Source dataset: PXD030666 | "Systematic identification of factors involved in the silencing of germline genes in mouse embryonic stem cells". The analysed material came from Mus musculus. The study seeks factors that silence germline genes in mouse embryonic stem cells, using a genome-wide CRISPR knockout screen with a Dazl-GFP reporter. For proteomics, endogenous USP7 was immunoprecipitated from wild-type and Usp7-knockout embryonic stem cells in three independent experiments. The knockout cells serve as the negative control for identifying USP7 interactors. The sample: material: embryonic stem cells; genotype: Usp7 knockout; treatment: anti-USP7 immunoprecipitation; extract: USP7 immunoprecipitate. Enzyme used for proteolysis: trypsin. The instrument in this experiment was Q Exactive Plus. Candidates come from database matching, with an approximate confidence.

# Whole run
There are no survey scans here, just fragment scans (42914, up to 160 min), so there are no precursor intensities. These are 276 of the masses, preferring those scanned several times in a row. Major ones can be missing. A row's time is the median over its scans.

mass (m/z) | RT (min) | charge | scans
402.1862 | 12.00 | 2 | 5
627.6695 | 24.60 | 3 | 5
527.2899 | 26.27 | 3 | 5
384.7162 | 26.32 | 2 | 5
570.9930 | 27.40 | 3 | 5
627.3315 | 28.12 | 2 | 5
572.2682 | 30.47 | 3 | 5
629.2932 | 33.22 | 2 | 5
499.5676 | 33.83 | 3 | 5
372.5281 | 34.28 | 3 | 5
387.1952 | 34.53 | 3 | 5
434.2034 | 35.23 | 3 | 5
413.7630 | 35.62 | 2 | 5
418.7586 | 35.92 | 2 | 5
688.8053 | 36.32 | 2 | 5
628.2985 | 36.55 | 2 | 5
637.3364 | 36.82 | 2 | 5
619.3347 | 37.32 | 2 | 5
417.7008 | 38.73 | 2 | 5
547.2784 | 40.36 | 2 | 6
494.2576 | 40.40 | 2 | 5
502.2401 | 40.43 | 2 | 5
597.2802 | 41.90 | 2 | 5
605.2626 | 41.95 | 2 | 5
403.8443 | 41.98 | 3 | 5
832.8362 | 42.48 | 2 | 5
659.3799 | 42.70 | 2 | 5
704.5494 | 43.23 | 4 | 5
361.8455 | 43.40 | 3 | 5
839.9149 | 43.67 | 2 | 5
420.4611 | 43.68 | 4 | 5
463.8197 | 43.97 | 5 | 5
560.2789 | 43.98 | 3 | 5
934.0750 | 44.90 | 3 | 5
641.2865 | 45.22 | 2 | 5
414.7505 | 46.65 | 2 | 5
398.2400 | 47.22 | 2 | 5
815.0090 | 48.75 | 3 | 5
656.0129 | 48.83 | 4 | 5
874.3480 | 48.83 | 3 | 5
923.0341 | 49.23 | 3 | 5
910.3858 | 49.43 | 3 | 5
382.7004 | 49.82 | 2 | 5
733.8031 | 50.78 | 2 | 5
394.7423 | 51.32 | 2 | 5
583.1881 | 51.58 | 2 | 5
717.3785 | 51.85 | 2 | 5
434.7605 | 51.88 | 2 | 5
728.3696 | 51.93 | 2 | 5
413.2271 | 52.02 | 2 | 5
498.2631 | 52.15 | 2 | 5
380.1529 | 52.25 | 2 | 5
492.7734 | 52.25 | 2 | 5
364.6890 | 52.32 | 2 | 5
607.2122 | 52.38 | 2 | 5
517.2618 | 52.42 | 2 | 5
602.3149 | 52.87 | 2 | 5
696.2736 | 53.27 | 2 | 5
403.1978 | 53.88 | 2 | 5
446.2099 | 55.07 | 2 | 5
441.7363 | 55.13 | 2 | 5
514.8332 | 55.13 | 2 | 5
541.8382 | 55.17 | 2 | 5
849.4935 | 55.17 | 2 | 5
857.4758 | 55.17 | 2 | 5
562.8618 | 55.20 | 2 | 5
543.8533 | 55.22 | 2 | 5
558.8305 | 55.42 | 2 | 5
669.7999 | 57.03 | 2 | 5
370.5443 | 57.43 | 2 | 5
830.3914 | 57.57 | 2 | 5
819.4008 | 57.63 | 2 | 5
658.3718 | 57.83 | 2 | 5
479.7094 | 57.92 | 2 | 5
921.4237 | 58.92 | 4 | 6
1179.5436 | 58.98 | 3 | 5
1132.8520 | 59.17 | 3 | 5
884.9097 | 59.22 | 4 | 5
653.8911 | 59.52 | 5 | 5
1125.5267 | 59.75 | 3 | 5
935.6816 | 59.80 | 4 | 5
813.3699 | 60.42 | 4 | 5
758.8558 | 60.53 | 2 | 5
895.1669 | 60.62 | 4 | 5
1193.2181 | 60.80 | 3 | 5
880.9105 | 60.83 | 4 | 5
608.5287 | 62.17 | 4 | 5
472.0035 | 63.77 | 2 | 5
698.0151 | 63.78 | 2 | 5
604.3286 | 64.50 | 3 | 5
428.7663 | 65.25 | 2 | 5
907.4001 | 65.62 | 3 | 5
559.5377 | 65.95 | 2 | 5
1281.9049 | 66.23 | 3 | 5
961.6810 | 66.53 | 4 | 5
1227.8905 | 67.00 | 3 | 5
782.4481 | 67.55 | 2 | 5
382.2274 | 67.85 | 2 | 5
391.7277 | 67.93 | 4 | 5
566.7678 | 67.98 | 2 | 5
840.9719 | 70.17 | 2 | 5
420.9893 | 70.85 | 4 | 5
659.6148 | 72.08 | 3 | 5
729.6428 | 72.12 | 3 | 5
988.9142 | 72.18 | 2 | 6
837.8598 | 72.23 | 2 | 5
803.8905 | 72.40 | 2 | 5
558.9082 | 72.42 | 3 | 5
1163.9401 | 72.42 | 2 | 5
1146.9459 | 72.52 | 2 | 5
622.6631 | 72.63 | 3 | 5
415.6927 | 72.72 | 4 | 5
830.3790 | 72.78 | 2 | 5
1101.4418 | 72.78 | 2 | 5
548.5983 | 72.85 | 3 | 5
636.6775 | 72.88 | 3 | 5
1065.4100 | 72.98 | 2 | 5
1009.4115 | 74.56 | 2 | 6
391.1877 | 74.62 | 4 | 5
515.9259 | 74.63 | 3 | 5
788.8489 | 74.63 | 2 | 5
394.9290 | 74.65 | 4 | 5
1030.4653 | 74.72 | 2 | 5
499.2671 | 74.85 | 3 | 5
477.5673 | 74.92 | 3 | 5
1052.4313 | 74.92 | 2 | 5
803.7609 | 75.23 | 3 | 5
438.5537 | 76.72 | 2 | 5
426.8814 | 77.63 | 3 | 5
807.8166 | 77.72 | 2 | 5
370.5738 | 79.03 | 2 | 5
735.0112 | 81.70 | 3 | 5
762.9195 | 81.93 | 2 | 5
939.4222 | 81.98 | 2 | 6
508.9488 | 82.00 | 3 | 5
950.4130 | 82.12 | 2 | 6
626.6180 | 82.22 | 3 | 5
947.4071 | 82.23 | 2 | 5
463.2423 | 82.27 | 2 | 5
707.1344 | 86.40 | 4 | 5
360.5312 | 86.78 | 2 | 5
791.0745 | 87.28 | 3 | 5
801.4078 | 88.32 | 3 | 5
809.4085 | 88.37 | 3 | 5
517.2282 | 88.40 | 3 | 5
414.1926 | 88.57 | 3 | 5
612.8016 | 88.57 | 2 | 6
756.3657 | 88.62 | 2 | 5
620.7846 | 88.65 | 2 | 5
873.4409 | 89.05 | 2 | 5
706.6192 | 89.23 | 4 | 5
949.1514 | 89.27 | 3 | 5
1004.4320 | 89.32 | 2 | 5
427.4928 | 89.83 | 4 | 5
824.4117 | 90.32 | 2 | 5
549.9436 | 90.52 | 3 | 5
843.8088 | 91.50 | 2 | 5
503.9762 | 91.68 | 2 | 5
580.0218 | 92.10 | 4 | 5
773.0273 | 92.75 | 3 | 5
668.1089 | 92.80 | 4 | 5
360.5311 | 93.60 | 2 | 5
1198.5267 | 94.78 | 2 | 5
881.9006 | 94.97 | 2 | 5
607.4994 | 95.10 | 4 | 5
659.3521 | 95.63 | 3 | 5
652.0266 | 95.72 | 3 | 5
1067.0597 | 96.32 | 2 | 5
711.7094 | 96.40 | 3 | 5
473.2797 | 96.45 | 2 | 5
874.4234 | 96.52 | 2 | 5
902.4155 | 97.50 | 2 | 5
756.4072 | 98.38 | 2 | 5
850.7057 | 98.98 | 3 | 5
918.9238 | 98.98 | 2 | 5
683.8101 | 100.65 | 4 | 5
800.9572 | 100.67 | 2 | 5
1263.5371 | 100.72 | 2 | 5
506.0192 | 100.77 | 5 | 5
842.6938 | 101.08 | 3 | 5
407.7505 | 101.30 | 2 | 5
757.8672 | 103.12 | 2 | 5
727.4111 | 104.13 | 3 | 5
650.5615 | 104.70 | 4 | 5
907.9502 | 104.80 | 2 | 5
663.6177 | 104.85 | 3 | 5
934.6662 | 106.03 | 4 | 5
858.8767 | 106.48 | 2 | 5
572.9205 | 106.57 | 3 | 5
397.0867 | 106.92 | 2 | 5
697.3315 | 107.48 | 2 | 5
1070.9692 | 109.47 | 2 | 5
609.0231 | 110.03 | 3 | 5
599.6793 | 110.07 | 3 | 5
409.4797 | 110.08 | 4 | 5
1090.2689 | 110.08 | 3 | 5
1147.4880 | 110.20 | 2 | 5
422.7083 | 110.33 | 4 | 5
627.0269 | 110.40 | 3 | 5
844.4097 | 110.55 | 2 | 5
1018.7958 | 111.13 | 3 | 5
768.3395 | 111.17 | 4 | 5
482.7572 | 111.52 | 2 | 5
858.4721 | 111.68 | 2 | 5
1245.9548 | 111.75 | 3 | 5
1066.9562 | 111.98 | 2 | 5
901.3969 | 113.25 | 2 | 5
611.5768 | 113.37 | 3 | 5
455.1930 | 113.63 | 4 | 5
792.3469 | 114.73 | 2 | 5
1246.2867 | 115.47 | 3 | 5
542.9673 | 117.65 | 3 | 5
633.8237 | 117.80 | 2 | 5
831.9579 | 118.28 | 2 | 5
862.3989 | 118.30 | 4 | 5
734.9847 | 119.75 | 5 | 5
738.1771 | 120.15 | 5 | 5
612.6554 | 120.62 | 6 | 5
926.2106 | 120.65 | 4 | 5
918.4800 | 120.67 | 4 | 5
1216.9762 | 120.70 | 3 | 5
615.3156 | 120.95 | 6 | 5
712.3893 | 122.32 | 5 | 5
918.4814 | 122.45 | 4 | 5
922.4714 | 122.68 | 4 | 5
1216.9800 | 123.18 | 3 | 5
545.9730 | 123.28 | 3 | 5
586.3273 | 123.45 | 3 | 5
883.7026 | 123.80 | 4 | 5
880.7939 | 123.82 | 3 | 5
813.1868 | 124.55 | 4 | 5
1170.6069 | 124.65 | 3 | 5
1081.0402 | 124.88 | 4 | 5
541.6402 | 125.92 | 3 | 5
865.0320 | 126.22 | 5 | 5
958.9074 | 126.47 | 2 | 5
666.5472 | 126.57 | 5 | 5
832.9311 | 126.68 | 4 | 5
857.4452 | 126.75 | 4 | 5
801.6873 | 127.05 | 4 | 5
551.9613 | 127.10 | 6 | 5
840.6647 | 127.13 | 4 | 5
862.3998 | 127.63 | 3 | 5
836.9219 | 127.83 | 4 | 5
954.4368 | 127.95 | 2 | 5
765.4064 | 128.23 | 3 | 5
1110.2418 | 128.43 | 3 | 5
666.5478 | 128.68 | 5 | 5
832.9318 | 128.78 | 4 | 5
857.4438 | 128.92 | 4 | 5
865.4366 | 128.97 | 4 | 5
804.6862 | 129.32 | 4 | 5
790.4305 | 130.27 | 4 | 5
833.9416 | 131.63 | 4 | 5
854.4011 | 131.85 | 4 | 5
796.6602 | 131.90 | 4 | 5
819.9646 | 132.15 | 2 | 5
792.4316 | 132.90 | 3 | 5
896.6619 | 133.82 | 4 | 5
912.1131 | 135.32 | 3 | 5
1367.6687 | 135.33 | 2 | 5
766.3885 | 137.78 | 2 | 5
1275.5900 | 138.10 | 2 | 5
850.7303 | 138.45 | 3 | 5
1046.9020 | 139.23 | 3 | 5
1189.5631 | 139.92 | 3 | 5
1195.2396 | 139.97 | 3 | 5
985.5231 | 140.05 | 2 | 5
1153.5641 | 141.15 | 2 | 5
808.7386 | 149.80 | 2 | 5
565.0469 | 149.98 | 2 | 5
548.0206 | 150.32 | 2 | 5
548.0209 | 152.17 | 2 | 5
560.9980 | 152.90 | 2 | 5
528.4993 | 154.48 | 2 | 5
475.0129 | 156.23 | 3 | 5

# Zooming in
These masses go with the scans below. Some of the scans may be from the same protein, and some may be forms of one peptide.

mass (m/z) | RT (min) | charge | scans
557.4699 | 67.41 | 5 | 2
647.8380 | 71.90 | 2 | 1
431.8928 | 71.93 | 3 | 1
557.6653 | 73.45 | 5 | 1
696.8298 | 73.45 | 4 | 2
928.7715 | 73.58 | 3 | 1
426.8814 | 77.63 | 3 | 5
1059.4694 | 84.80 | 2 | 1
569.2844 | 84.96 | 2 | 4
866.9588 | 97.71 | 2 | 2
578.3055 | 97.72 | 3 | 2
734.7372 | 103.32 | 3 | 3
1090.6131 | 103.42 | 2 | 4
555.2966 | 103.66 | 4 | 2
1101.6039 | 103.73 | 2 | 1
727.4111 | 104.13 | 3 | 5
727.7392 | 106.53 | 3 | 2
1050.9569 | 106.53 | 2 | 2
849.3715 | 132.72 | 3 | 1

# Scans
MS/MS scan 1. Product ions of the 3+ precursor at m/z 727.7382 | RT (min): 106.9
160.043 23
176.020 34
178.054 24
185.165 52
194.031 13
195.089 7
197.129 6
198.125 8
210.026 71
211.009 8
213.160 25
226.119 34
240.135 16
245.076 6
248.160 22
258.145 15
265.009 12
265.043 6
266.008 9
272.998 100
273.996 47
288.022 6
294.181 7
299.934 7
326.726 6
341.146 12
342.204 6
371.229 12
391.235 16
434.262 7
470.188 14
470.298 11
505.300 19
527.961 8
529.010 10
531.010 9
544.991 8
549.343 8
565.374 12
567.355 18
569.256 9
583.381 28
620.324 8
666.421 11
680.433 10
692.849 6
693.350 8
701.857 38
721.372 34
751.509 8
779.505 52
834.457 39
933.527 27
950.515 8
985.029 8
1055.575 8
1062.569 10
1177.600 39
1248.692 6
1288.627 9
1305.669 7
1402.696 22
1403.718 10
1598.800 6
Peak annotations:
- a2, 185.165
- PV internal, 197.129
- PQ-CO internal, 198.125
- b2, 213.160
- PQ internal, 226.119
- EK-H2O internal, 240.135
- N(deam)E internal, 245.076
- y2, 248.160
- EK internal, 258.145
- PVP internal, 294.181
- PQN(deam) internal, 341.146
- b3, 342.204
- EKL internal, 371.229
- y4, 434.262
- PQN(deam)E internal, 470.188
- b4, 470.298
- y5, 505.300
- b5-H2O, 565.374
- PQN(deam)EV internal, 569.256
- b5, 583.381
- y6, 620.324
- b6, 680.433
- y13-H2O^2, 692.849
- y13-NH3^2, 693.350
- y13^2, 701.857
- y7, 721.372
- a7, 751.509
- b7, 779.505
- y8, 834.457
- y9, 933.527
- y18^2, 985.029
- y10, 1062.569
- y11, 1177.600
- b11, 1248.692
- y12-NH3, 1288.627
- y12, 1305.669
- y13, 1402.696
Suggested sequence: LVEKLPVPQN(deam)EVITDASVTK
Match confidence: 98%
Other contenders: none
Protein: Echinoderm microtubule-associated protein-like 4 (Eml4, Q3UMY5)

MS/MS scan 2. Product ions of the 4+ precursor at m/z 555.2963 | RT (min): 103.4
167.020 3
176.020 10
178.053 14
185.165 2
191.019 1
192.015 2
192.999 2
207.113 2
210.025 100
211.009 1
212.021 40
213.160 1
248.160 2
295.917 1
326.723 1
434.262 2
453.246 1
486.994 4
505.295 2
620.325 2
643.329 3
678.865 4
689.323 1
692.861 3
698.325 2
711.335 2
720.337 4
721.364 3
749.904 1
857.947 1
Peak annotations:
- a2, 185.165
- b2, 213.160
- y2, 248.160
- y4, 434.262
- y5, 505.295
- y6, 620.325
- b11^2, 643.329
- b12^2, 692.861
- y13-H2O^2, 711.335
- y13^2, 720.337
Suggested sequence: LVEKLPVPQNEVITDASVTK plus a calcium ion in place of two protons (+37.947 Da), site not determined
Match confidence: 40%
Other contenders: none
Protein: Echinoderm microtubule-associated protein-like 4 (Eml4, Q3UMY5), if the peptide is right

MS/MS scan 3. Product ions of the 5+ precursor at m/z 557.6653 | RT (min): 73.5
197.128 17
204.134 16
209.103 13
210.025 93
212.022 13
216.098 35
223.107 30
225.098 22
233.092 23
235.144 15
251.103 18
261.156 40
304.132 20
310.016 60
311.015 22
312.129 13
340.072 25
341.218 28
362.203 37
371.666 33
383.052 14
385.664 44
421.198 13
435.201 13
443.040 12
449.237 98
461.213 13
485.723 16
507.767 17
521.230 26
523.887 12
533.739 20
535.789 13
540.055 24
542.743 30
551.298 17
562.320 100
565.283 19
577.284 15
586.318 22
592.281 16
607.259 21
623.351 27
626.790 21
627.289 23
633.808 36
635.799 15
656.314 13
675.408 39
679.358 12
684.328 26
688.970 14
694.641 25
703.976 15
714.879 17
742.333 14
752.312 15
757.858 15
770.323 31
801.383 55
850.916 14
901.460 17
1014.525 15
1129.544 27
Peak annotations:
- y2, 204.134
- AH internal, 209.103
- TN internal, 216.098
- a2, 223.107
- HS internal, 225.098
- b2-H2O, 233.092
- b2, 251.103
- y3, 261.156
- b3-H2O, 304.132
- HSS internal, 312.129
- y4, 362.203
- b7^2, 385.664
- b8^2, 435.201
- y5, 449.237
- b9^2, 485.723
- y10^2, 507.767
- b10-H2O^2, 533.739
- b10^2, 542.743
- y6, 562.320
- y11^2, 565.283
- b11^2, 592.281
- b12-H2O^2, 626.790
- b12-NH3^2, 627.289
- y12^2, 633.808
- b12^2, 635.799
- y7, 675.408
- y13^2, 684.328
- b19^3, 703.976
- a7, 742.333
- b7-H2O, 752.312
- y14^2, 757.858
- b7, 770.323
- y15^2, 801.383
- y16^2, 850.916
- y10, 1014.525
- y11, 1129.544
Suggested sequence: YSAHSSHVTNVSFTHN(deam)DSHLISTGGK
Match confidence: 99%
Other contenders: none
Protein: Echinoderm microtubule-associated protein-like 4 (Eml4, Q3UMY5)

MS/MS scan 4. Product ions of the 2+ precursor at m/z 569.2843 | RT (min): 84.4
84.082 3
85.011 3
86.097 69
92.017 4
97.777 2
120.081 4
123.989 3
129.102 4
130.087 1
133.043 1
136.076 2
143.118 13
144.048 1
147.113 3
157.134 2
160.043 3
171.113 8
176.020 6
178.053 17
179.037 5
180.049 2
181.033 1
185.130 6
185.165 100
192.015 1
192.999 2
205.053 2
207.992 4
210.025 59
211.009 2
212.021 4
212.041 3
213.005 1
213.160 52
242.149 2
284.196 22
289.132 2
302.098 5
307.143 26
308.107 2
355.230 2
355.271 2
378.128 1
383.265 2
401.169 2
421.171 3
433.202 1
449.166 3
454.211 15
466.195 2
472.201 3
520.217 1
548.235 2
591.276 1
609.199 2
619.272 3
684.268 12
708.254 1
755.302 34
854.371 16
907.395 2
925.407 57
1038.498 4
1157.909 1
Peak annotations:
- imm K-NH3, 84.082
- imm L/I, 86.097
- imm F, 120.081
- y1-H2O, 129.102
- y1-NH3, 130.087
- imm C(cam), 133.043
- AV-CO internal, 143.118
- y1, 147.113
- IA-CO internal, 157.134
- AV internal, 171.113
- IA internal, 185.130
- a2, 185.165
- b2, 213.160
- AVA internal, 242.149
- b3, 284.196
- y2-H2O, 289.132
- ADD internal, 302.098
- y2, 307.143
- FC(cam) internal, 308.107
- a4, 355.271
- DDF internal, 378.128
- b4, 383.265
- VADD internal, 401.169
- ADDF internal, 449.166
- y3, 454.211
- y5, 684.268
- y6, 755.302
- y7, 854.371
- y8-H2O, 907.395
- y8, 925.407
- y9, 1038.498
Suggested sequence: VIAVADDFC(cam)K
Match confidence: 99%
Other contenders: none
Protein: Echinoderm microtubule-associated protein-like 4 (Eml4, Q3UMY5)

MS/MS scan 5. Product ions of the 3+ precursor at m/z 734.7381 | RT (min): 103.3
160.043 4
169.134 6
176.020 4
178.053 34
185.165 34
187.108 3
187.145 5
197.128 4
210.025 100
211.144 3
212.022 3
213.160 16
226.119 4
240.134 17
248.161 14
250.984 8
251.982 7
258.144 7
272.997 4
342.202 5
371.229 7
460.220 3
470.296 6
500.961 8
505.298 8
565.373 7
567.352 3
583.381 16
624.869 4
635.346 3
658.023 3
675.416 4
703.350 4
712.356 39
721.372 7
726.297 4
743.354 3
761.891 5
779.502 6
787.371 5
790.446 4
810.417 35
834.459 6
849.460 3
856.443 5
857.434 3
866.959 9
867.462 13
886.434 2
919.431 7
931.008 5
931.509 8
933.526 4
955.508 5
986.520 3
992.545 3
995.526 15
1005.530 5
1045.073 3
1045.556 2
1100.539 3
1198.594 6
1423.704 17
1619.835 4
Compared with scan 1, the neutral mass is about 21.00 Da heavier. Recurring here: that scan's b4, b5, b7, y2, y5, y7, y8 and y9. Moved by the same mass, divided by the ion's charge: that scan's y11 to 1198.594, y13 to 1423.704, y13^2 to 712.356, y18^2 to 995.526.
Peak annotations:
- PV-CO internal, 169.134
- a2, 185.165
- SV internal, 187.108
- PV internal, 197.128
- LP internal, 211.144
- b2, 213.160
- PQ internal, 226.119
- EK-H2O internal, 240.134
- y2, 248.161
- EK internal, 258.144
- b3, 342.202
- EKL internal, 371.229
- b4, 470.296
- y5, 505.298
- b5-H2O, 565.373
- b5, 583.381
- b11^2, 635.346
- y13^2, 712.356
- y7, 721.372
- y14^2, 761.891
- b7, 779.502
- y15^2, 810.417
- y8, 834.459
- b15^2, 849.460
- y16^2, 866.959
- y16^2 iso1, 867.462
- y17^2, 931.008
- y17^2 iso1, 931.509
- y9, 933.526
- y18-H2O^2, 986.520
- y18^2, 995.526
- y11, 1198.594
- y13, 1423.704
- y15, 1619.835
Suggested sequence: LVEKLPVPQNEVITDASVTK, carrying a sodium ion in place of a proton (+21.982 Da) at an undetermined site
Match confidence: 90%
Other contenders: none
Protein: Echinoderm microtubule-associated protein-like 4 (Eml4, Q3UMY5)

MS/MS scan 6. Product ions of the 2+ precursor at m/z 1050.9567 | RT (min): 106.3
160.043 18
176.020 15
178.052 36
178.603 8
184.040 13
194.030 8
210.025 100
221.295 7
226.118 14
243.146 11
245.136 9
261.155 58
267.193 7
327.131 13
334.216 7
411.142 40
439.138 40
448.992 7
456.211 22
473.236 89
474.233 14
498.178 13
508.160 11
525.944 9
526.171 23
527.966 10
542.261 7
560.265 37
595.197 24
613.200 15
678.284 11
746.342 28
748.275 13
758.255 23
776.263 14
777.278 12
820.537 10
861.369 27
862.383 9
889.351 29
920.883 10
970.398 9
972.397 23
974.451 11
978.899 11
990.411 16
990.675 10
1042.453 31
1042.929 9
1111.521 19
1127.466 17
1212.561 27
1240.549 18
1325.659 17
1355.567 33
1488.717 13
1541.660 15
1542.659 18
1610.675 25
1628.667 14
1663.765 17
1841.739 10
Peak annotations:
- y2-H2O, 243.146
- y2, 261.155
- PDN internal, 327.131
- a4, 411.142
- b4, 439.138
- y4-NH3, 456.211
- y4, 473.236
- a5, 498.178
- b5-H2O, 508.160
- b5, 526.171
- y5-H2O, 542.261
- y5, 560.265
- b6-H2O, 595.197
- b6, 613.200
- b12^2, 678.284
- y6, 746.342
- a7, 748.275
- b7-H2O, 758.255
- b7, 776.263
- y7, 861.369
- b8, 889.351
- b16^2, 920.883
- b9-H2O, 972.397
- y8, 974.451
- b9, 990.411
- p-NH3^2, 1042.453
- y9, 1111.521
- b10, 1127.466
- y10, 1212.561
- b11, 1240.549
- y11, 1325.659
- b12, 1355.567
- y12, 1488.717
- b13, 1541.660
- b13 iso1, 1542.659
- b14-H2O, 1610.675
- b14, 1628.667
Suggested sequence: C(pyrocam)TGHSSYITHLDWSPDNK
Match confidence: 70%
Other contenders: none
Protein: Echinoderm microtubule-associated protein-like 4 (Eml4, Q3UMY5), if the peptide is right

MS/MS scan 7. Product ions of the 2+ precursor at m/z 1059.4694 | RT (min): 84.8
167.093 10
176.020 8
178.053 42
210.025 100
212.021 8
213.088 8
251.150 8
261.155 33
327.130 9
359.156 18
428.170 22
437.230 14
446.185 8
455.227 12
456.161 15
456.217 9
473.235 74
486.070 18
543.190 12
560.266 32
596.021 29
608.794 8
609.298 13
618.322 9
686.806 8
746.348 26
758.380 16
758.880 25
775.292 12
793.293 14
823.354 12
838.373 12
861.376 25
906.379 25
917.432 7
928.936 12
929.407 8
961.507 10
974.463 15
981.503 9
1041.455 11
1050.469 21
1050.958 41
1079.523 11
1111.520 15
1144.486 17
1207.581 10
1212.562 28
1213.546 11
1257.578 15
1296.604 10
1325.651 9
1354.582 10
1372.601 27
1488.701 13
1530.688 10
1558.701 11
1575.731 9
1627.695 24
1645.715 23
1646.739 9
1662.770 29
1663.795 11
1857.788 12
Peak annotations:
- PD internal, 213.088
- HL internal, 251.150
- y2, 261.155
- PDN internal, 327.130
- y3-NH3, 359.156
- a4, 428.170
- y4-H2O, 455.227
- b4, 456.161
- y4-NH3, 456.217
- y4, 473.235
- b5, 543.190
- y5, 560.266
- b12^2, 686.806
- y6, 746.348
- b7-H2O, 775.292
- b7, 793.293
- b14^2, 823.354
- y7, 861.376
- b8, 906.379
- y16^2, 928.936
- b16^2, 929.407
- y8, 974.463
- p-H2O^2, 1050.469
- p-NH3^2, 1050.958
- y9, 1111.520
- b10, 1144.486
- y10, 1212.562
- b11, 1257.578
- y11, 1325.651
- b12-H2O, 1354.582
- b12, 1372.601
- y12, 1488.701
- a13, 1530.688
- b13, 1558.701
- y13, 1575.731
- b14-H2O, 1627.695
- b14, 1645.715
- y14, 1662.770
- b16, 1857.788
Suggested sequence: C(cam)TGHSSYITHLDWSPDNK
Match confidence: 99%
Other contenders: none
Protein: Echinoderm microtubule-associated protein-like 4 (Eml4, Q3UMY5)

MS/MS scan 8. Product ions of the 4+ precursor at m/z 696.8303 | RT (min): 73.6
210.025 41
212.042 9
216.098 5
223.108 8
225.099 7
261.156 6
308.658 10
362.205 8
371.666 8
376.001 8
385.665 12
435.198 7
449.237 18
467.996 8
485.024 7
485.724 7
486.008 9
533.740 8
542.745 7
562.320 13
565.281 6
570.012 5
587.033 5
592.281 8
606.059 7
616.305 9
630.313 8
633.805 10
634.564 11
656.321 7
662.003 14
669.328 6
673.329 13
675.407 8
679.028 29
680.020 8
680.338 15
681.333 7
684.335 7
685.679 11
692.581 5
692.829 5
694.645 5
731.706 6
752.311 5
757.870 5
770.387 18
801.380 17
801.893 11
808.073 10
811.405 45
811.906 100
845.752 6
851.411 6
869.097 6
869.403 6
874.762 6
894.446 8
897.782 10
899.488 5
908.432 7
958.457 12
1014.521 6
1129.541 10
The same neutral mass as scan 3, in a different charge state and at about the same time. Shared peaks include scan 3's y7, y10, y11, y11^2, y12^2, y13^2, y14^2 and y15^2.
Peak annotations:
- TGG internal, 216.098
- a2, 223.108
- y3, 261.156
- y4, 362.205
- b7^2, 385.665
- b8^2, 435.198
- y5, 449.237
- b9^2, 485.724
- b10-H2O^2, 533.740
- b10^2, 542.745
- y6, 562.320
- y11^2, 565.281
- b11^2, 592.281
- y12^2, 633.805
- y7, 675.407
- y13^2, 684.335
- p-NH3^4, 692.581
- p-NH3^4 iso1, 692.829
- b7-H2O, 752.311
- y14^2, 757.870
- y15^2, 801.380
- b8, 869.403
- y9, 899.488
- y18^2, 958.457
- y10, 1014.521
- y11, 1129.541
Suggested sequence: YSAHSSHVTNVSFTHN(deam)DSHLISTGGK
Match confidence: 99%
Other contenders: none
Protein: Echinoderm microtubule-associated protein-like 4 (Eml4, Q3UMY5)

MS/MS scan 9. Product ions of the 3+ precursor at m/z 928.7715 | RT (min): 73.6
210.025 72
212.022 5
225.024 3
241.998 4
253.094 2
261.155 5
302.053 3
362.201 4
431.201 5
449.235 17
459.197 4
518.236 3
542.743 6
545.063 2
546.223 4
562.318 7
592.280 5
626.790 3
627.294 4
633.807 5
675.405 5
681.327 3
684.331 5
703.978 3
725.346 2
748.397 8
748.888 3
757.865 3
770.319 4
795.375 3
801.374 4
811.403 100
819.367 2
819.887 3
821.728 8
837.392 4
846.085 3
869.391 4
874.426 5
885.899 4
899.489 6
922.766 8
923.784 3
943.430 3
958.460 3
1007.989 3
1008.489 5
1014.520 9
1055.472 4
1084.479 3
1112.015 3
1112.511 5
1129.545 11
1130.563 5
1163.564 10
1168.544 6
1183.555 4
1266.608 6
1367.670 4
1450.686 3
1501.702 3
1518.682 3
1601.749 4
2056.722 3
The same neutral mass as scan 8, at another charge and at about the same time. Shared peaks include scan 8's y9, y10, y11, y12^2, y13^2, y14^2, y15^2 and y18^2.
Peak annotations:
- HN(deam) internal, 253.094
- y3, 261.155
- y4, 362.201
- a4, 431.201
- y5, 449.235
- b4, 459.197
- a5, 518.236
- b10^2, 542.743
- b5, 546.223
- y6, 562.318
- b11^2, 592.280
- b12-H2O^2, 626.790
- b12-H2O^2 iso1, 627.294
- y12^2, 633.807
- y7, 675.405
- y13^2, 684.331
- y14^2, 757.865
- b7, 770.319
- y15^2, 801.374
- b15-H2O^2, 819.367
- y23^3, 821.728
- b8, 869.391
- b16^2, 885.899
- y9, 899.489
- p-H2O^3, 922.766
- y18^2, 958.460
- y19^2, 1007.989
- y19^2 iso1, 1008.489
- y10, 1014.520
- b10, 1084.479
- y11-NH3, 1112.511
- y11, 1129.545
- y22^2, 1163.564
- b21^2, 1168.544
- b11, 1183.555
- y12, 1266.608
- y13, 1367.670
- b14, 1518.682
- y15, 1601.749
Suggested sequence: YSAHSSHVTNVSFTHN(deam)DSHLISTGGK
Match confidence: 99%
Other contenders: none
Protein: Echinoderm microtubule-associated protein-like 4 (Eml4, Q3UMY5)

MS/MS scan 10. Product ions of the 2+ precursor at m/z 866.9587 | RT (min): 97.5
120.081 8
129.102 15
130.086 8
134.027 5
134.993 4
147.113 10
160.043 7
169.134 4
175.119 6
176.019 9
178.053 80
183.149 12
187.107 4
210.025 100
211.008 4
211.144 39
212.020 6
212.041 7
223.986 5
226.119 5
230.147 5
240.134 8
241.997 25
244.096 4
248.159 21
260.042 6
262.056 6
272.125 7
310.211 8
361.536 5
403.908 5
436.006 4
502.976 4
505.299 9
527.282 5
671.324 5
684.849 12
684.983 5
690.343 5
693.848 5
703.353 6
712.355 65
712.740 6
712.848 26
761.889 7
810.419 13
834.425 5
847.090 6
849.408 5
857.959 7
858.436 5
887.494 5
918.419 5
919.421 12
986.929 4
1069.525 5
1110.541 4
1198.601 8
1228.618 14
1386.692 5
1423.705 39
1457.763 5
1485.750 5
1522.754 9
Relative to scan 5, this peptide measures about 469.29 Da lighter. Shared peaks include that scan's y2, y5, y11, y13, y13^2, y14^2 and y15^2. Shifted by that mass: scan 5's b7 to 310.211 (b3 here).
Peak annotations:
- y1-H2O, 129.102
- y1-NH3, 130.086
- y1, 147.113
- a2, 183.149
- b2, 211.144
- y2-H2O, 230.147
- y2, 248.159
- b3, 310.211
- y5, 505.299
- y7-H2O, 703.353
- y13^2, 712.355
- y14^2, 761.889
- y15^2, 810.419
- p-H2O^2, 857.959
- p-NH3^2, 858.436
- y11, 1198.601
- b11, 1228.618
- b13, 1386.692
- y13, 1423.705
- a14, 1457.763
- b14, 1485.750
- y14, 1522.754
Suggested sequence: LPVPQNEVITDASVTK and a sodium ion in place of a proton (+21.982 Da), position not fixed by the fragments
Match confidence: 90%
Other contenders: none
Protein: Echinoderm microtubule-associated protein-like 4 (Eml4, Q3UMY5)

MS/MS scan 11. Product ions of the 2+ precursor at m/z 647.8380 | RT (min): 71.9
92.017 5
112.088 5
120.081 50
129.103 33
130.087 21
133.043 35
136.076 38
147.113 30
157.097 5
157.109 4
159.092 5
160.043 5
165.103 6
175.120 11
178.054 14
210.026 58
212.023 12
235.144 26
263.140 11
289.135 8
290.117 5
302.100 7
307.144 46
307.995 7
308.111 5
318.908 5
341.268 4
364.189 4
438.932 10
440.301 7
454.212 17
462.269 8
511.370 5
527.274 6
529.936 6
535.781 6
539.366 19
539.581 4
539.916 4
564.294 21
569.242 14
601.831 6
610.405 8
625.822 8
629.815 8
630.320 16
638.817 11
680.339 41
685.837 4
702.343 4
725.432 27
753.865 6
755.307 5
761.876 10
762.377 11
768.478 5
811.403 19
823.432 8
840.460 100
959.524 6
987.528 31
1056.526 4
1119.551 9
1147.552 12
Peak annotations:
- imm R-NH3, 112.088
- imm F, 120.081
- y1-H2O, 129.103
- y1-NH3, 130.087
- imm C(cam), 133.043
- y1, 147.113
- y2-H2O, 289.135
- y2-NH3, 290.117
- ADD internal, 302.100
- y2, 307.144
- a3, 341.268
- b4, 440.301
- y3, 454.212
- a5, 511.370
- b5, 539.366
- y4, 569.242
- b6, 610.405
- p-NH3^2, 638.817
- b7, 725.432
- y6, 755.307
- b8-NH3, 823.432
- b8, 840.460
- b9, 987.528
- y10-H2O, 1119.551
- b10, 1147.552
Suggested sequence: RVIAVADDFC(cam)K via the M+1 peak
Match confidence: 99%
Other contenders: none
Protein: Echinoderm microtubule-associated protein-like 4 (Eml4, Q3UMY5)

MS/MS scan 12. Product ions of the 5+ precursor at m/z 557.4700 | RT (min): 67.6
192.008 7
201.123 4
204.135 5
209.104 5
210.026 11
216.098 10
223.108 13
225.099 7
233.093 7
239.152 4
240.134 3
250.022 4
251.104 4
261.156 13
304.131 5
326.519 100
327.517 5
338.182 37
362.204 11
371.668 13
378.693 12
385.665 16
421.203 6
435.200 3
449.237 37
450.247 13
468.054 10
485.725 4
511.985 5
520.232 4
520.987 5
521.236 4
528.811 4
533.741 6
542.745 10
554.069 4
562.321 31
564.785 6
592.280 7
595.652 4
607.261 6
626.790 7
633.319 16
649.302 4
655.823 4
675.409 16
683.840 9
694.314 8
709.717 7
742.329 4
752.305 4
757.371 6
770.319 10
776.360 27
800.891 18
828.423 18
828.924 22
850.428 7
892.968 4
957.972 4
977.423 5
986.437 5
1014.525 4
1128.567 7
Relative to scan 3, this peptide measures about 0.98 Da lighter. Shared peaks include that scan's b11^2, y2, y3, y4, y5, y6, y7 and y10. Shifted by that mass, divided by the ion's charge: that scan's y11 to 1128.567, y11^2 to 564.785, y12^2 to 633.319, y13^2 to 683.840, y14^2 to 757.371.
Peak annotations:
- VT internal, 201.123
- y2, 204.135
- AH internal, 209.104
- TN internal, 216.098
- a2, 223.108
- HS internal, 225.099
- b2-H2O, 233.093
- b2, 251.104
- y3, 261.156
- b3-H2O, 304.131
- HVT internal, 338.182
- y4, 362.204
- b7^2, 385.665
- b8^2, 435.200
- y5, 449.237
- y9^2, 450.247
- b9^2, 485.725
- b10-H2O^2, 533.741
- b10^2, 542.745
- p-NH3^5, 554.069
- y6, 562.321
- y11^2, 564.785
- b11^2, 592.280
- b12-H2O^2, 626.790
- y12^2, 633.319
- y7, 675.409
- y13^2, 683.840
- a7, 742.329
- y14^2, 757.371
- b7, 770.319
- y15^2, 800.891
- y16^2, 850.428
- y18^2, 957.972
- b18-H2O^2, 977.423
- b18^2, 986.437
- y10, 1014.525
- y11, 1128.567
Suggested sequence: YSAHSSHVTNVSFTHNDSHLISTGGK
Match confidence: 99%
Other contenders: none
Protein: Echinoderm microtubule-associated protein-like 4 (Eml4, Q3UMY5)

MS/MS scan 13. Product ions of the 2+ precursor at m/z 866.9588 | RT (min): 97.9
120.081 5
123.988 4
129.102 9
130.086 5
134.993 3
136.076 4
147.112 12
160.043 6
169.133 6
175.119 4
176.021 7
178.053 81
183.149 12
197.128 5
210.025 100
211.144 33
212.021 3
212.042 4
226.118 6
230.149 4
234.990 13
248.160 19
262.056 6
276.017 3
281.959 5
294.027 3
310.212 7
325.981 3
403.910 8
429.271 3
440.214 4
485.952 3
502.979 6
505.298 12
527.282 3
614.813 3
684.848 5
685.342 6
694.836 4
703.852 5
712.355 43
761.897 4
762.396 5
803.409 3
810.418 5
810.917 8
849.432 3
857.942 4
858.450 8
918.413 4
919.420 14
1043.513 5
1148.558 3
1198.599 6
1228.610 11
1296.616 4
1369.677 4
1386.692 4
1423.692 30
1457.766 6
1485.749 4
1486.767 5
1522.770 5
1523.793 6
The same precursor as scan 10 and at about the same time. Recurring here: scan 10's y2, y5, y11, y13, y13^2, y14, y14^2 and y15^2.
Peak annotations:
- y1-H2O, 129.102
- y1-NH3, 130.086
- y1, 147.112
- a2, 183.149
- b2, 211.144
- y2-H2O, 230.149
- y2, 248.160
- b3, 310.212
- y5, 505.298
- y13-NH3^2, 703.852
- y13^2, 712.355
- y14^2, 761.897
- y14^2 iso1, 762.396
- y15^2, 810.418
- y15^2 iso1, 810.917
- p-H2O^2, 857.942
- p-NH3^2, 858.450
- y11, 1198.599
- b11, 1228.610
- b13-NH3, 1369.677
- b13, 1386.692
- y13, 1423.692
- a14, 1457.766
- b14, 1485.749
- y14, 1522.770
Suggested sequence: LPVPQNEVITDASVTK, carrying a sodium ion in place of a proton (+21.982 Da) at an undetermined site
Match confidence: 90%
Other contenders: none
Protein: Echinoderm microtubule-associated protein-like 4 (Eml4, Q3UMY5)

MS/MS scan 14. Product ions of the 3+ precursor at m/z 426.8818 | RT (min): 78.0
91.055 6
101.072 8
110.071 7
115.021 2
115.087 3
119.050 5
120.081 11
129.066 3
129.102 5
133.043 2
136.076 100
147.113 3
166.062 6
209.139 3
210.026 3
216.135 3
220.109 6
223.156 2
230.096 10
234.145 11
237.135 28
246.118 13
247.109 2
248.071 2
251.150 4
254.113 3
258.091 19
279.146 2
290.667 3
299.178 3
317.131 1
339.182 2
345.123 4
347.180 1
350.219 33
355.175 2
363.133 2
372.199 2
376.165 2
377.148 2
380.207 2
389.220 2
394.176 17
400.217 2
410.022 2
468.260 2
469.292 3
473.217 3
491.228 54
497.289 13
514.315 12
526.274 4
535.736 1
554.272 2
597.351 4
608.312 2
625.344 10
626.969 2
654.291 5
Peak annotations:
- imm Q, 101.072
- imm H, 110.071
- imm F, 120.081
- y1-H2O, 129.102
- imm C(cam), 133.043
- imm Y, 136.076
- y1, 147.113
- a2, 209.139
- y2-H2O, 216.135
- HL-CO internal, 223.156
- PC(cam)-CO internal, 230.096
- y2, 234.145
- b2, 237.135
- y4^2, 246.118
- C(cam)S internal, 248.071
- HL internal, 251.150
- PC(cam) internal, 258.091
- PC(cam)S internal, 345.123
- b3, 350.219
- y3-H2O, 376.165
- y3-NH3, 377.148
- LFQ internal, 389.220
- y3, 394.176
- a4, 469.292
- y4-H2O, 473.217
- y4, 491.228
- b4, 497.289
- HLFQ internal, 526.274
- a5, 597.351
- b5, 625.344
- y5, 654.291
Suggested sequence: VHLFQYPC(cam)SK
Match confidence: 99%
Other contenders: none
Protein: Echinoderm microtubule-associated protein-like 4 (Eml4, Q3UMY5)

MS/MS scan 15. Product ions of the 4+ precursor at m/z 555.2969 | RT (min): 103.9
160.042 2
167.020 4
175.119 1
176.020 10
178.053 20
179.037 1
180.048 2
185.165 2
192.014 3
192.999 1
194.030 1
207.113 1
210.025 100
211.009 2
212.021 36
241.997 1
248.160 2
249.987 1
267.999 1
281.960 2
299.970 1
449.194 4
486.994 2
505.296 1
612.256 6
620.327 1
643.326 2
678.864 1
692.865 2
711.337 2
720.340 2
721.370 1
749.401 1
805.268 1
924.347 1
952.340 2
Peak annotations:
- a2, 185.165
- y2, 248.160
- y5, 505.296
- y6, 620.327
- b11^2, 643.326
- b12^2, 692.865
- y13-H2O^2, 711.337
- y13^2, 720.340
- y7, 721.370
- b13^2, 749.401
Suggested sequence: LVEKLPVPQNEVITDASVTK with a calcium ion in place of two protons (+37.947 Da) (unlocalised)
Match confidence: 40%
Other contenders: none
Protein: Echinoderm microtubule-associated protein-like 4 (Eml4, Q3UMY5), if the peptide is right

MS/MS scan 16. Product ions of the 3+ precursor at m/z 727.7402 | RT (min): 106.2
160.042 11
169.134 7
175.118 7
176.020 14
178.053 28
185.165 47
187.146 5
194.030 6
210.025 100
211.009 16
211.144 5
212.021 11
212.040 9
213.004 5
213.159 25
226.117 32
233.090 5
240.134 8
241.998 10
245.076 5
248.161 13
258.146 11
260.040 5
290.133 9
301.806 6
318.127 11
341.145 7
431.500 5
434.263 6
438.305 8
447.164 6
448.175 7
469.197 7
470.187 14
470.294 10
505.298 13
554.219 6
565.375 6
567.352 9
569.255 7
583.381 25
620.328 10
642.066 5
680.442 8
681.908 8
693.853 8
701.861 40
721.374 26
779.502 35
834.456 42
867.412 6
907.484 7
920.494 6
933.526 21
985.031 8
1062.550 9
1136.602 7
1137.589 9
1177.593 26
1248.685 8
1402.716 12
The same precursor as scan 1. Shared peaks include that scan's y6, y7, y8, y9, y11, y13, y13^2 and y18^2.
Peak annotations:
- a2, 185.165
- LP internal, 211.144
- b2, 213.159
- PQ internal, 226.117
- EK-H2O internal, 240.134
- N(deam)E internal, 245.076
- y2, 248.161
- EK internal, 258.146
- PQN(deam) internal, 341.145
- y4, 434.263
- KLPV internal, 438.305
- PQN(deam)E internal, 470.187
- b4, 470.294
- y5, 505.298
- b5-H2O, 565.375
- PQN(deam)EV internal, 569.255
- b5, 583.381
- y6, 620.328
- b6, 680.442
- y13^2, 701.861
- y7, 721.374
- b7, 779.502
- y8, 834.456
- y17^2, 920.494
- y9, 933.526
- y18^2, 985.031
- y11, 1177.593
- b11, 1248.685
- y13, 1402.716
Suggested sequence: LVEKLPVPQN(deam)EVITDASVTK
Match confidence: 98%
Other contenders: none
Protein: Echinoderm microtubule-associated protein-like 4 (Eml4, Q3UMY5)

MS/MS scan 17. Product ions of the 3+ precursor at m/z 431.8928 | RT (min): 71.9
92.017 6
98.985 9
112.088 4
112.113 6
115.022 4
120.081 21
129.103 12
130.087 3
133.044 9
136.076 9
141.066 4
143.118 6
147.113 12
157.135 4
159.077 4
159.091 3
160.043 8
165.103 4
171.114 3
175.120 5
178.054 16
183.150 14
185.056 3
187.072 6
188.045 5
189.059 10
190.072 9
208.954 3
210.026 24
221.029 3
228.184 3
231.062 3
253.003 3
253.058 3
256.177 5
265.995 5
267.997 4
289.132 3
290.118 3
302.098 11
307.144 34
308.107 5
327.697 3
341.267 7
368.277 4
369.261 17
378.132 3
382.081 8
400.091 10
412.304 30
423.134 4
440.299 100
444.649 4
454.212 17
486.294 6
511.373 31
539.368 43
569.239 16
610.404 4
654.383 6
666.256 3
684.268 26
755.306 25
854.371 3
Relative to scan 4, the neutral mass is about 156.10 Da heavier. Recurring here: scan 4's y1, y2, y3, y5, y6 and y7. Moved by the same mass: that scan's b2 to 369.261 (b3 here), b3 to 440.299 (b4 here), b4 to 539.368 (b5 here).
Peak annotations:
- imm R-NH3, 112.088
- imm F, 120.081
- y1-H2O, 129.103
- y1-NH3, 130.087
- imm C(cam), 133.044
- AV-CO internal, 143.118
- y1, 147.113
- AD-CO internal, 159.077
- AV internal, 171.114
- AD internal, 187.072
- a2, 228.184
- DD internal, 231.062
- b2, 256.177
- y2-H2O, 289.132
- y2-NH3, 290.118
- ADD internal, 302.098
- y2, 307.144
- FC(cam) internal, 308.107
- a3, 341.267
- b3, 369.261
- DDF internal, 378.132
- a4, 412.304
- DFC(cam) internal, 423.134
- b4, 440.299
- y3, 454.212
- a5, 511.373
- b5, 539.368
- y4, 569.239
- b6, 610.404
- y5-H2O, 666.256
- y5, 684.268
- y6, 755.306
- y7, 854.371
Suggested sequence: RVIAVADDFC(cam)K
Match confidence: 99%
Other contenders: none
Protein: Echinoderm microtubule-associated protein-like 4 (Eml4, Q3UMY5)

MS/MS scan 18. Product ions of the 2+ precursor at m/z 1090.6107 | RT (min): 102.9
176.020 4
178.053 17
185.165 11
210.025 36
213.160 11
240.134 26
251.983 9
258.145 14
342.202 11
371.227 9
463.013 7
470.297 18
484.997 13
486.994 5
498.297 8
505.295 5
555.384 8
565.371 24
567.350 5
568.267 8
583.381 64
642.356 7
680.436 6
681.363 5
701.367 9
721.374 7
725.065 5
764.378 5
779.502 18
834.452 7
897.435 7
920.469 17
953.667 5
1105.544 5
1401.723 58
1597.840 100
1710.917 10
Compared with scan 1, the neutral mass is about 0.99 Da lighter. The peaks in common include scan 1's b3, b4, b5, b6, b7, y5, y7 and y8. Shifted by that mass, divided by the ion's charge: that scan's y13 to 1401.723, y13^2 to 701.367.
Peak annotations:
- a2, 185.165
- b2, 213.160
- EK-H2O internal, 240.134
- EK internal, 258.145
- b3, 342.202
- EKL internal, 371.227
- b4, 470.297
- y5, 505.295
- a5, 555.384
- b5-H2O, 565.371
- b5, 583.381
- b6, 680.436
- y13^2, 701.367
- y7, 721.374
- b7, 779.502
- y8, 834.452
- y13, 1401.723
- y15, 1597.840
- y16, 1710.917
Suggested sequence: LVEKLPVPQNEVITDASVTK
Match confidence: 90%
Other contenders: none
Protein: Echinoderm microtubule-associated protein-like 4 (Eml4, Q3UMY5)

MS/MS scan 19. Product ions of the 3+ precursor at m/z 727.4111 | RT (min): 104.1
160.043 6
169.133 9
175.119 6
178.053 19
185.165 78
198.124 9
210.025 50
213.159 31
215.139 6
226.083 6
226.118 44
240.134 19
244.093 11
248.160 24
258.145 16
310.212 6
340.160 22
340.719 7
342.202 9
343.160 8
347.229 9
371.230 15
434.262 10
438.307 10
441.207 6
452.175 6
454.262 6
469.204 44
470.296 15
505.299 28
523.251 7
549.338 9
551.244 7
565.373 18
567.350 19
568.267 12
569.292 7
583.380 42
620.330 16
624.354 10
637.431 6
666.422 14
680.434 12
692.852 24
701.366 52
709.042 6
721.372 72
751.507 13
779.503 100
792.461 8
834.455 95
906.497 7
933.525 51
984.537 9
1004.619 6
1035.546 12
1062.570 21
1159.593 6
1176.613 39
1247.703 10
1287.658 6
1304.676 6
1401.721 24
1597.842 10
Same neutral mass as scan 18, in a different charge state. The peaks in common include scan 18's b6, b7, y5, y7, y8, y13, y13^2 and y15.
Peak annotations:
- a2, 185.165
- PQ-CO internal, 198.124
- b2, 213.159
- IT internal, 215.139
- NE-H2O internal, 226.083
- PQ internal, 226.118
- EK-H2O internal, 240.134
- NE internal, 244.093
- y2, 248.160
- EK internal, 258.145
- LPV internal, 310.212
- PQN internal, 340.160
- b6^2, 340.719
- b3, 342.202
- NEV internal, 343.160
- y3, 347.229
- EKL internal, 371.230
- y4, 434.262
- KLPV internal, 438.307
- PQNE internal, 469.204
- b4, 470.296
- y5, 505.299
- b5-H2O, 565.373
- b5, 583.380
- y6, 620.330
- b11^2, 624.354
- b6, 680.434
- y13-NH3^2, 692.852
- y13^2, 701.366
- y7, 721.372
- a7, 751.507
- b7, 779.503
- y8, 834.455
- y9, 933.525
- y18^2, 984.537
- b9, 1004.619
- y10, 1062.570
- y11-NH3, 1159.593
- y11, 1176.613
- b11, 1247.703
- y12, 1304.676
- y13, 1401.721
- y15, 1597.842
Suggested sequence: LVEKLPVPQNEVITDASVTK
Match confidence: 99%
Other contenders: none
Protein: Echinoderm microtubule-associated protein-like 4 (Eml4, Q3UMY5)

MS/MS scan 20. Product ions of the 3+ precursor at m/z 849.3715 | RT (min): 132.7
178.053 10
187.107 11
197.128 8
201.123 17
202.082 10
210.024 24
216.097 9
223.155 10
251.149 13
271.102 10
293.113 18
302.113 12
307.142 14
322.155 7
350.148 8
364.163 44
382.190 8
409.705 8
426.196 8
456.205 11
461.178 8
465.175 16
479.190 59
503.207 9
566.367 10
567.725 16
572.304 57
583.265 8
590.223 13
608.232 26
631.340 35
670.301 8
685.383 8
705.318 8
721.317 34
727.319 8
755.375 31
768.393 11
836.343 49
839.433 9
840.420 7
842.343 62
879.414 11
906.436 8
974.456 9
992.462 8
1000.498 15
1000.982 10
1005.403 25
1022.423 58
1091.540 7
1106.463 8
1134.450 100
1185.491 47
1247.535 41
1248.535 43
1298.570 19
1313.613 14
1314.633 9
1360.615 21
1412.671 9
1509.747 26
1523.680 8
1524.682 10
Peak annotations:
- SN internal, 202.082
- a2, 223.155
- b2, 251.149
- YE internal, 293.113
- WD internal, 302.113
- y2, 307.142
- YW-CO internal, 322.155
- YW internal, 350.148
- y3, 364.163
- b3, 382.190
- y4-H2O, 461.178
- YWD internal, 465.175
- y4, 479.190
- b9^2, 503.207
- b10^2, 567.725
- b5, 583.265
- y5-H2O, 590.223
- y5, 608.232
- b6, 670.301
- y6, 721.317
- b7, 727.319
- y7, 836.343
- b8, 842.343
- b9, 1005.403
- y8, 1022.423
- b10, 1134.450
- y9, 1185.491
- b11, 1247.535
- b11 iso1, 1248.535
- y10, 1298.570
- b12, 1360.615
- b13, 1523.680
- b13 iso1, 1524.682
Suggested sequence: HIMSNSGDYEILYWDIEN(deam)GC(cam)K via the M+1 peak
Match confidence: 90%
Other contenders: none
Protein: Echinoderm microtubule-associated protein-like 4 (Eml4, Q3UMY5)

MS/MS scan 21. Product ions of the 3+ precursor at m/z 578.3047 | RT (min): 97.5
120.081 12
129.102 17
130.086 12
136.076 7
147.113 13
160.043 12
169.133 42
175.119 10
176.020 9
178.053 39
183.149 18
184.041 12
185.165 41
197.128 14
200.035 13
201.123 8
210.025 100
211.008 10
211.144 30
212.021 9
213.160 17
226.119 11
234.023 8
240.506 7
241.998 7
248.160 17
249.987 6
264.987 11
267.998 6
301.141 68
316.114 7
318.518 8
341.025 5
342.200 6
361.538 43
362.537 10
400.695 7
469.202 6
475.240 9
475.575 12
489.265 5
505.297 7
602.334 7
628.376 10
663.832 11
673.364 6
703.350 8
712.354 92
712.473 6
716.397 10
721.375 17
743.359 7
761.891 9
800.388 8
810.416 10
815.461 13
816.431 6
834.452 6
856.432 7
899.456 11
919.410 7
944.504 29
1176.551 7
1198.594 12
Same neutral mass as scan 10, at another charge and at about the same time. Recurring here: scan 10's b2, y1, y2, y5, y11, y13^2, y14^2 and y15^2.
Peak annotations:
- y1-H2O, 129.102
- y1-NH3, 130.086
- y1, 147.113
- a2, 183.149
- b2, 211.144
- y2, 248.160
- y13^3, 475.240
- y13^3 iso1, 475.575
- y5, 505.297
- y12^2, 663.832
- y13^2, 712.354
- y7, 721.375
- y14^2, 761.891
- b7, 800.388
- y15^2, 810.416
- y8, 834.452
- b8, 899.456
- y11, 1198.594
Suggested sequence: LPVPQNEVITDASVTK and a sodium ion in place of a proton (+21.982 Da), position not fixed by the fragments
Match confidence: 90%
Other contenders: none
Protein: Echinoderm microtubule-associated protein-like 4 (Eml4, Q3UMY5)

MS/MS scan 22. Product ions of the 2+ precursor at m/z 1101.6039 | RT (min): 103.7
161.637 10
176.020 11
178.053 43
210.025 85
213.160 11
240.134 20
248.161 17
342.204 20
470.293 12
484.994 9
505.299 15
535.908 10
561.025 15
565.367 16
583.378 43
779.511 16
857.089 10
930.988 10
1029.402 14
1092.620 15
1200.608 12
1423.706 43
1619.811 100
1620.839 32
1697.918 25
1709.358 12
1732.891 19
Peak annotations:
- b2, 213.160
- y2, 248.161
- b3, 342.204
- b4, 470.293
- y5, 505.299
- b5-H2O, 565.367
- b5, 583.378
- b7, 779.511
- y17^2, 930.988
- y13, 1423.706
- y15, 1619.811
- b15, 1697.918
- y16, 1732.891
Suggested sequence: LVEKLPVPQNEVITDASVTK plus a sodium ion in place of a proton (+21.982 Da), site not determined
Match confidence: 40%
Other contenders: none
Protein: Echinoderm microtubule-associated protein-like 4 (Eml4, Q3UMY5), if the peptide is right

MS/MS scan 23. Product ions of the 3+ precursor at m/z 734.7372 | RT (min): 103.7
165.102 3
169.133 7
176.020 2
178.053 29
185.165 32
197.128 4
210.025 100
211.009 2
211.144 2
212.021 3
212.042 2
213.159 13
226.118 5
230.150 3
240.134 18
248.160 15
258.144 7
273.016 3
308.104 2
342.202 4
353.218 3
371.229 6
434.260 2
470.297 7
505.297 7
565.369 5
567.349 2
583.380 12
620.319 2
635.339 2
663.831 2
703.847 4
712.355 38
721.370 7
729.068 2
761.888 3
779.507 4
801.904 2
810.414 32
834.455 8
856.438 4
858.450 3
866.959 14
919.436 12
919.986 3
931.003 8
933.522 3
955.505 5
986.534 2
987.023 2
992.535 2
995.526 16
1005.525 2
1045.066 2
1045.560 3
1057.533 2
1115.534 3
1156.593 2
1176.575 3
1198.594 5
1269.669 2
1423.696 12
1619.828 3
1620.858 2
Same precursor as scan 5 and at about the same time. Shared peaks include that scan's y13, y13^2, y14^2, y15, y15^2, y16^2, y17^2 and y18^2.
Peak annotations:
- PV-CO internal, 169.133
- a2, 185.165
- PV internal, 197.128
- LP internal, 211.144
- b2, 213.159
- PQ internal, 226.118
- y2-H2O, 230.150
- EK-H2O internal, 240.134
- y2, 248.160
- EK internal, 258.144
- b3, 342.202
- EKL-H2O internal, 353.218
- EKL internal, 371.229
- y4, 434.260
- b4, 470.297
- y5, 505.297
- b5-H2O, 565.369
- b5, 583.380
- y6, 620.319
- b11^2, 635.339
- y12^2, 663.831
- y13-NH3^2, 703.847
- y13^2, 712.355
- y7, 721.370
- p-NH3^3, 729.068
- y14^2, 761.888
- b7, 779.507
- y15-NH3^2, 801.904
- y15^2, 810.414
- y8, 834.455
- y16-NH3^2, 858.450
- y16^2, 866.959
- b17-NH3^2, 919.986
- y17^2, 931.003
- y9, 933.522
- y18^2, 995.526
- y19^2, 1045.066
- y19^2 iso1, 1045.560
- y11, 1198.594
- b11, 1269.669
- y13, 1423.696
- y15, 1619.828
Suggested sequence: LVEKLPVPQNEVITDASVTK with a sodium ion in place of a proton (+21.982 Da) (unlocalised)
Match confidence: 90%
Other contenders: none
Protein: Echinoderm microtubule-associated protein-like 4 (Eml4, Q3UMY5)

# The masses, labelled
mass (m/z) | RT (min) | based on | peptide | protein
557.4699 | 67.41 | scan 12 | YSAHSSHVTNVSFTHNDSHLISTGGK | Eml4
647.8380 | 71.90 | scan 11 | RVIAVADDFC(cam)K via the M+1 peak | Eml4
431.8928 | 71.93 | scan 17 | RVIAVADDFC(cam)K | Eml4
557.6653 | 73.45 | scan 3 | YSAHSSHVTNVSFTHN(deam)DSHLISTGGK | Eml4
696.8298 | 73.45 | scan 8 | YSAHSSHVTNVSFTHN(deam)DSHLISTGGK | Eml4
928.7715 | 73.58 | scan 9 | YSAHSSHVTNVSFTHN(deam)DSHLISTGGK | Eml4
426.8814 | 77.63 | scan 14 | VHLFQYPC(cam)SK | Eml4
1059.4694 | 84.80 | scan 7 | C(cam)TGHSSYITHLDWSPDNK | Eml4
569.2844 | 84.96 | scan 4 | VIAVADDFC(cam)K | Eml4
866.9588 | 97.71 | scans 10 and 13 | LPVPQNEVITDASVTK with a sodium ion in place of a proton (+21.982 Da); the site is not settled | Eml4
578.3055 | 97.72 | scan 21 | LPVPQNEVITDASVTK, carrying a sodium ion in place of a proton (+21.982 Da) at an undetermined site | Eml4
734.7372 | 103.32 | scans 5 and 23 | LVEKLPVPQNEVITDASVTK + a sodium ion in place of a proton (+21.982 Da) (site open) | Eml4
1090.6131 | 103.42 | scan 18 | LVEKLPVPQNEVITDASVTK | Eml4
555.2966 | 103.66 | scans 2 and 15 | LVEKLPVPQNEVITDASVTK + a calcium ion in place of two protons (+37.947 Da) (site open) (only a guess) | Eml4, if the peptide is right
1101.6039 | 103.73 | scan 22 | LVEKLPVPQNEVITDASVTK with a sodium ion in place of a proton (+21.982 Da); the site is not settled (only a guess) | Eml4, if the peptide is right
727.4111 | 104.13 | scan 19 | LVEKLPVPQNEVITDASVTK | Eml4
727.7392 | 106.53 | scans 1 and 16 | LVEKLPVPQN(deam)EVITDASVTK | Eml4
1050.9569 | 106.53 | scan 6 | C(pyrocam)TGHSSYITHLDWSPDNK (uncertain) | Eml4, if the peptide is right
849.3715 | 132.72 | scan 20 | HIMSNSGDYEILYWDIEN(deam)GC(cam)K via the M+1 peak | Eml4

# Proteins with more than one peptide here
- Scans 1, 3, 4, 5, 7, 8, 9, 10, 11, 12, 13, 14, 16, 17, 18, 19, 20, 21 and 23: 8 peptides of Echinoderm microtubule-associated protein-like 4 (Eml4, Q3UMY5). These scans cover residues 728-766, 813-833, 841-866 and 875-894 of its 988 residues. Scans 2, 6, 15 and 22 may belong here too.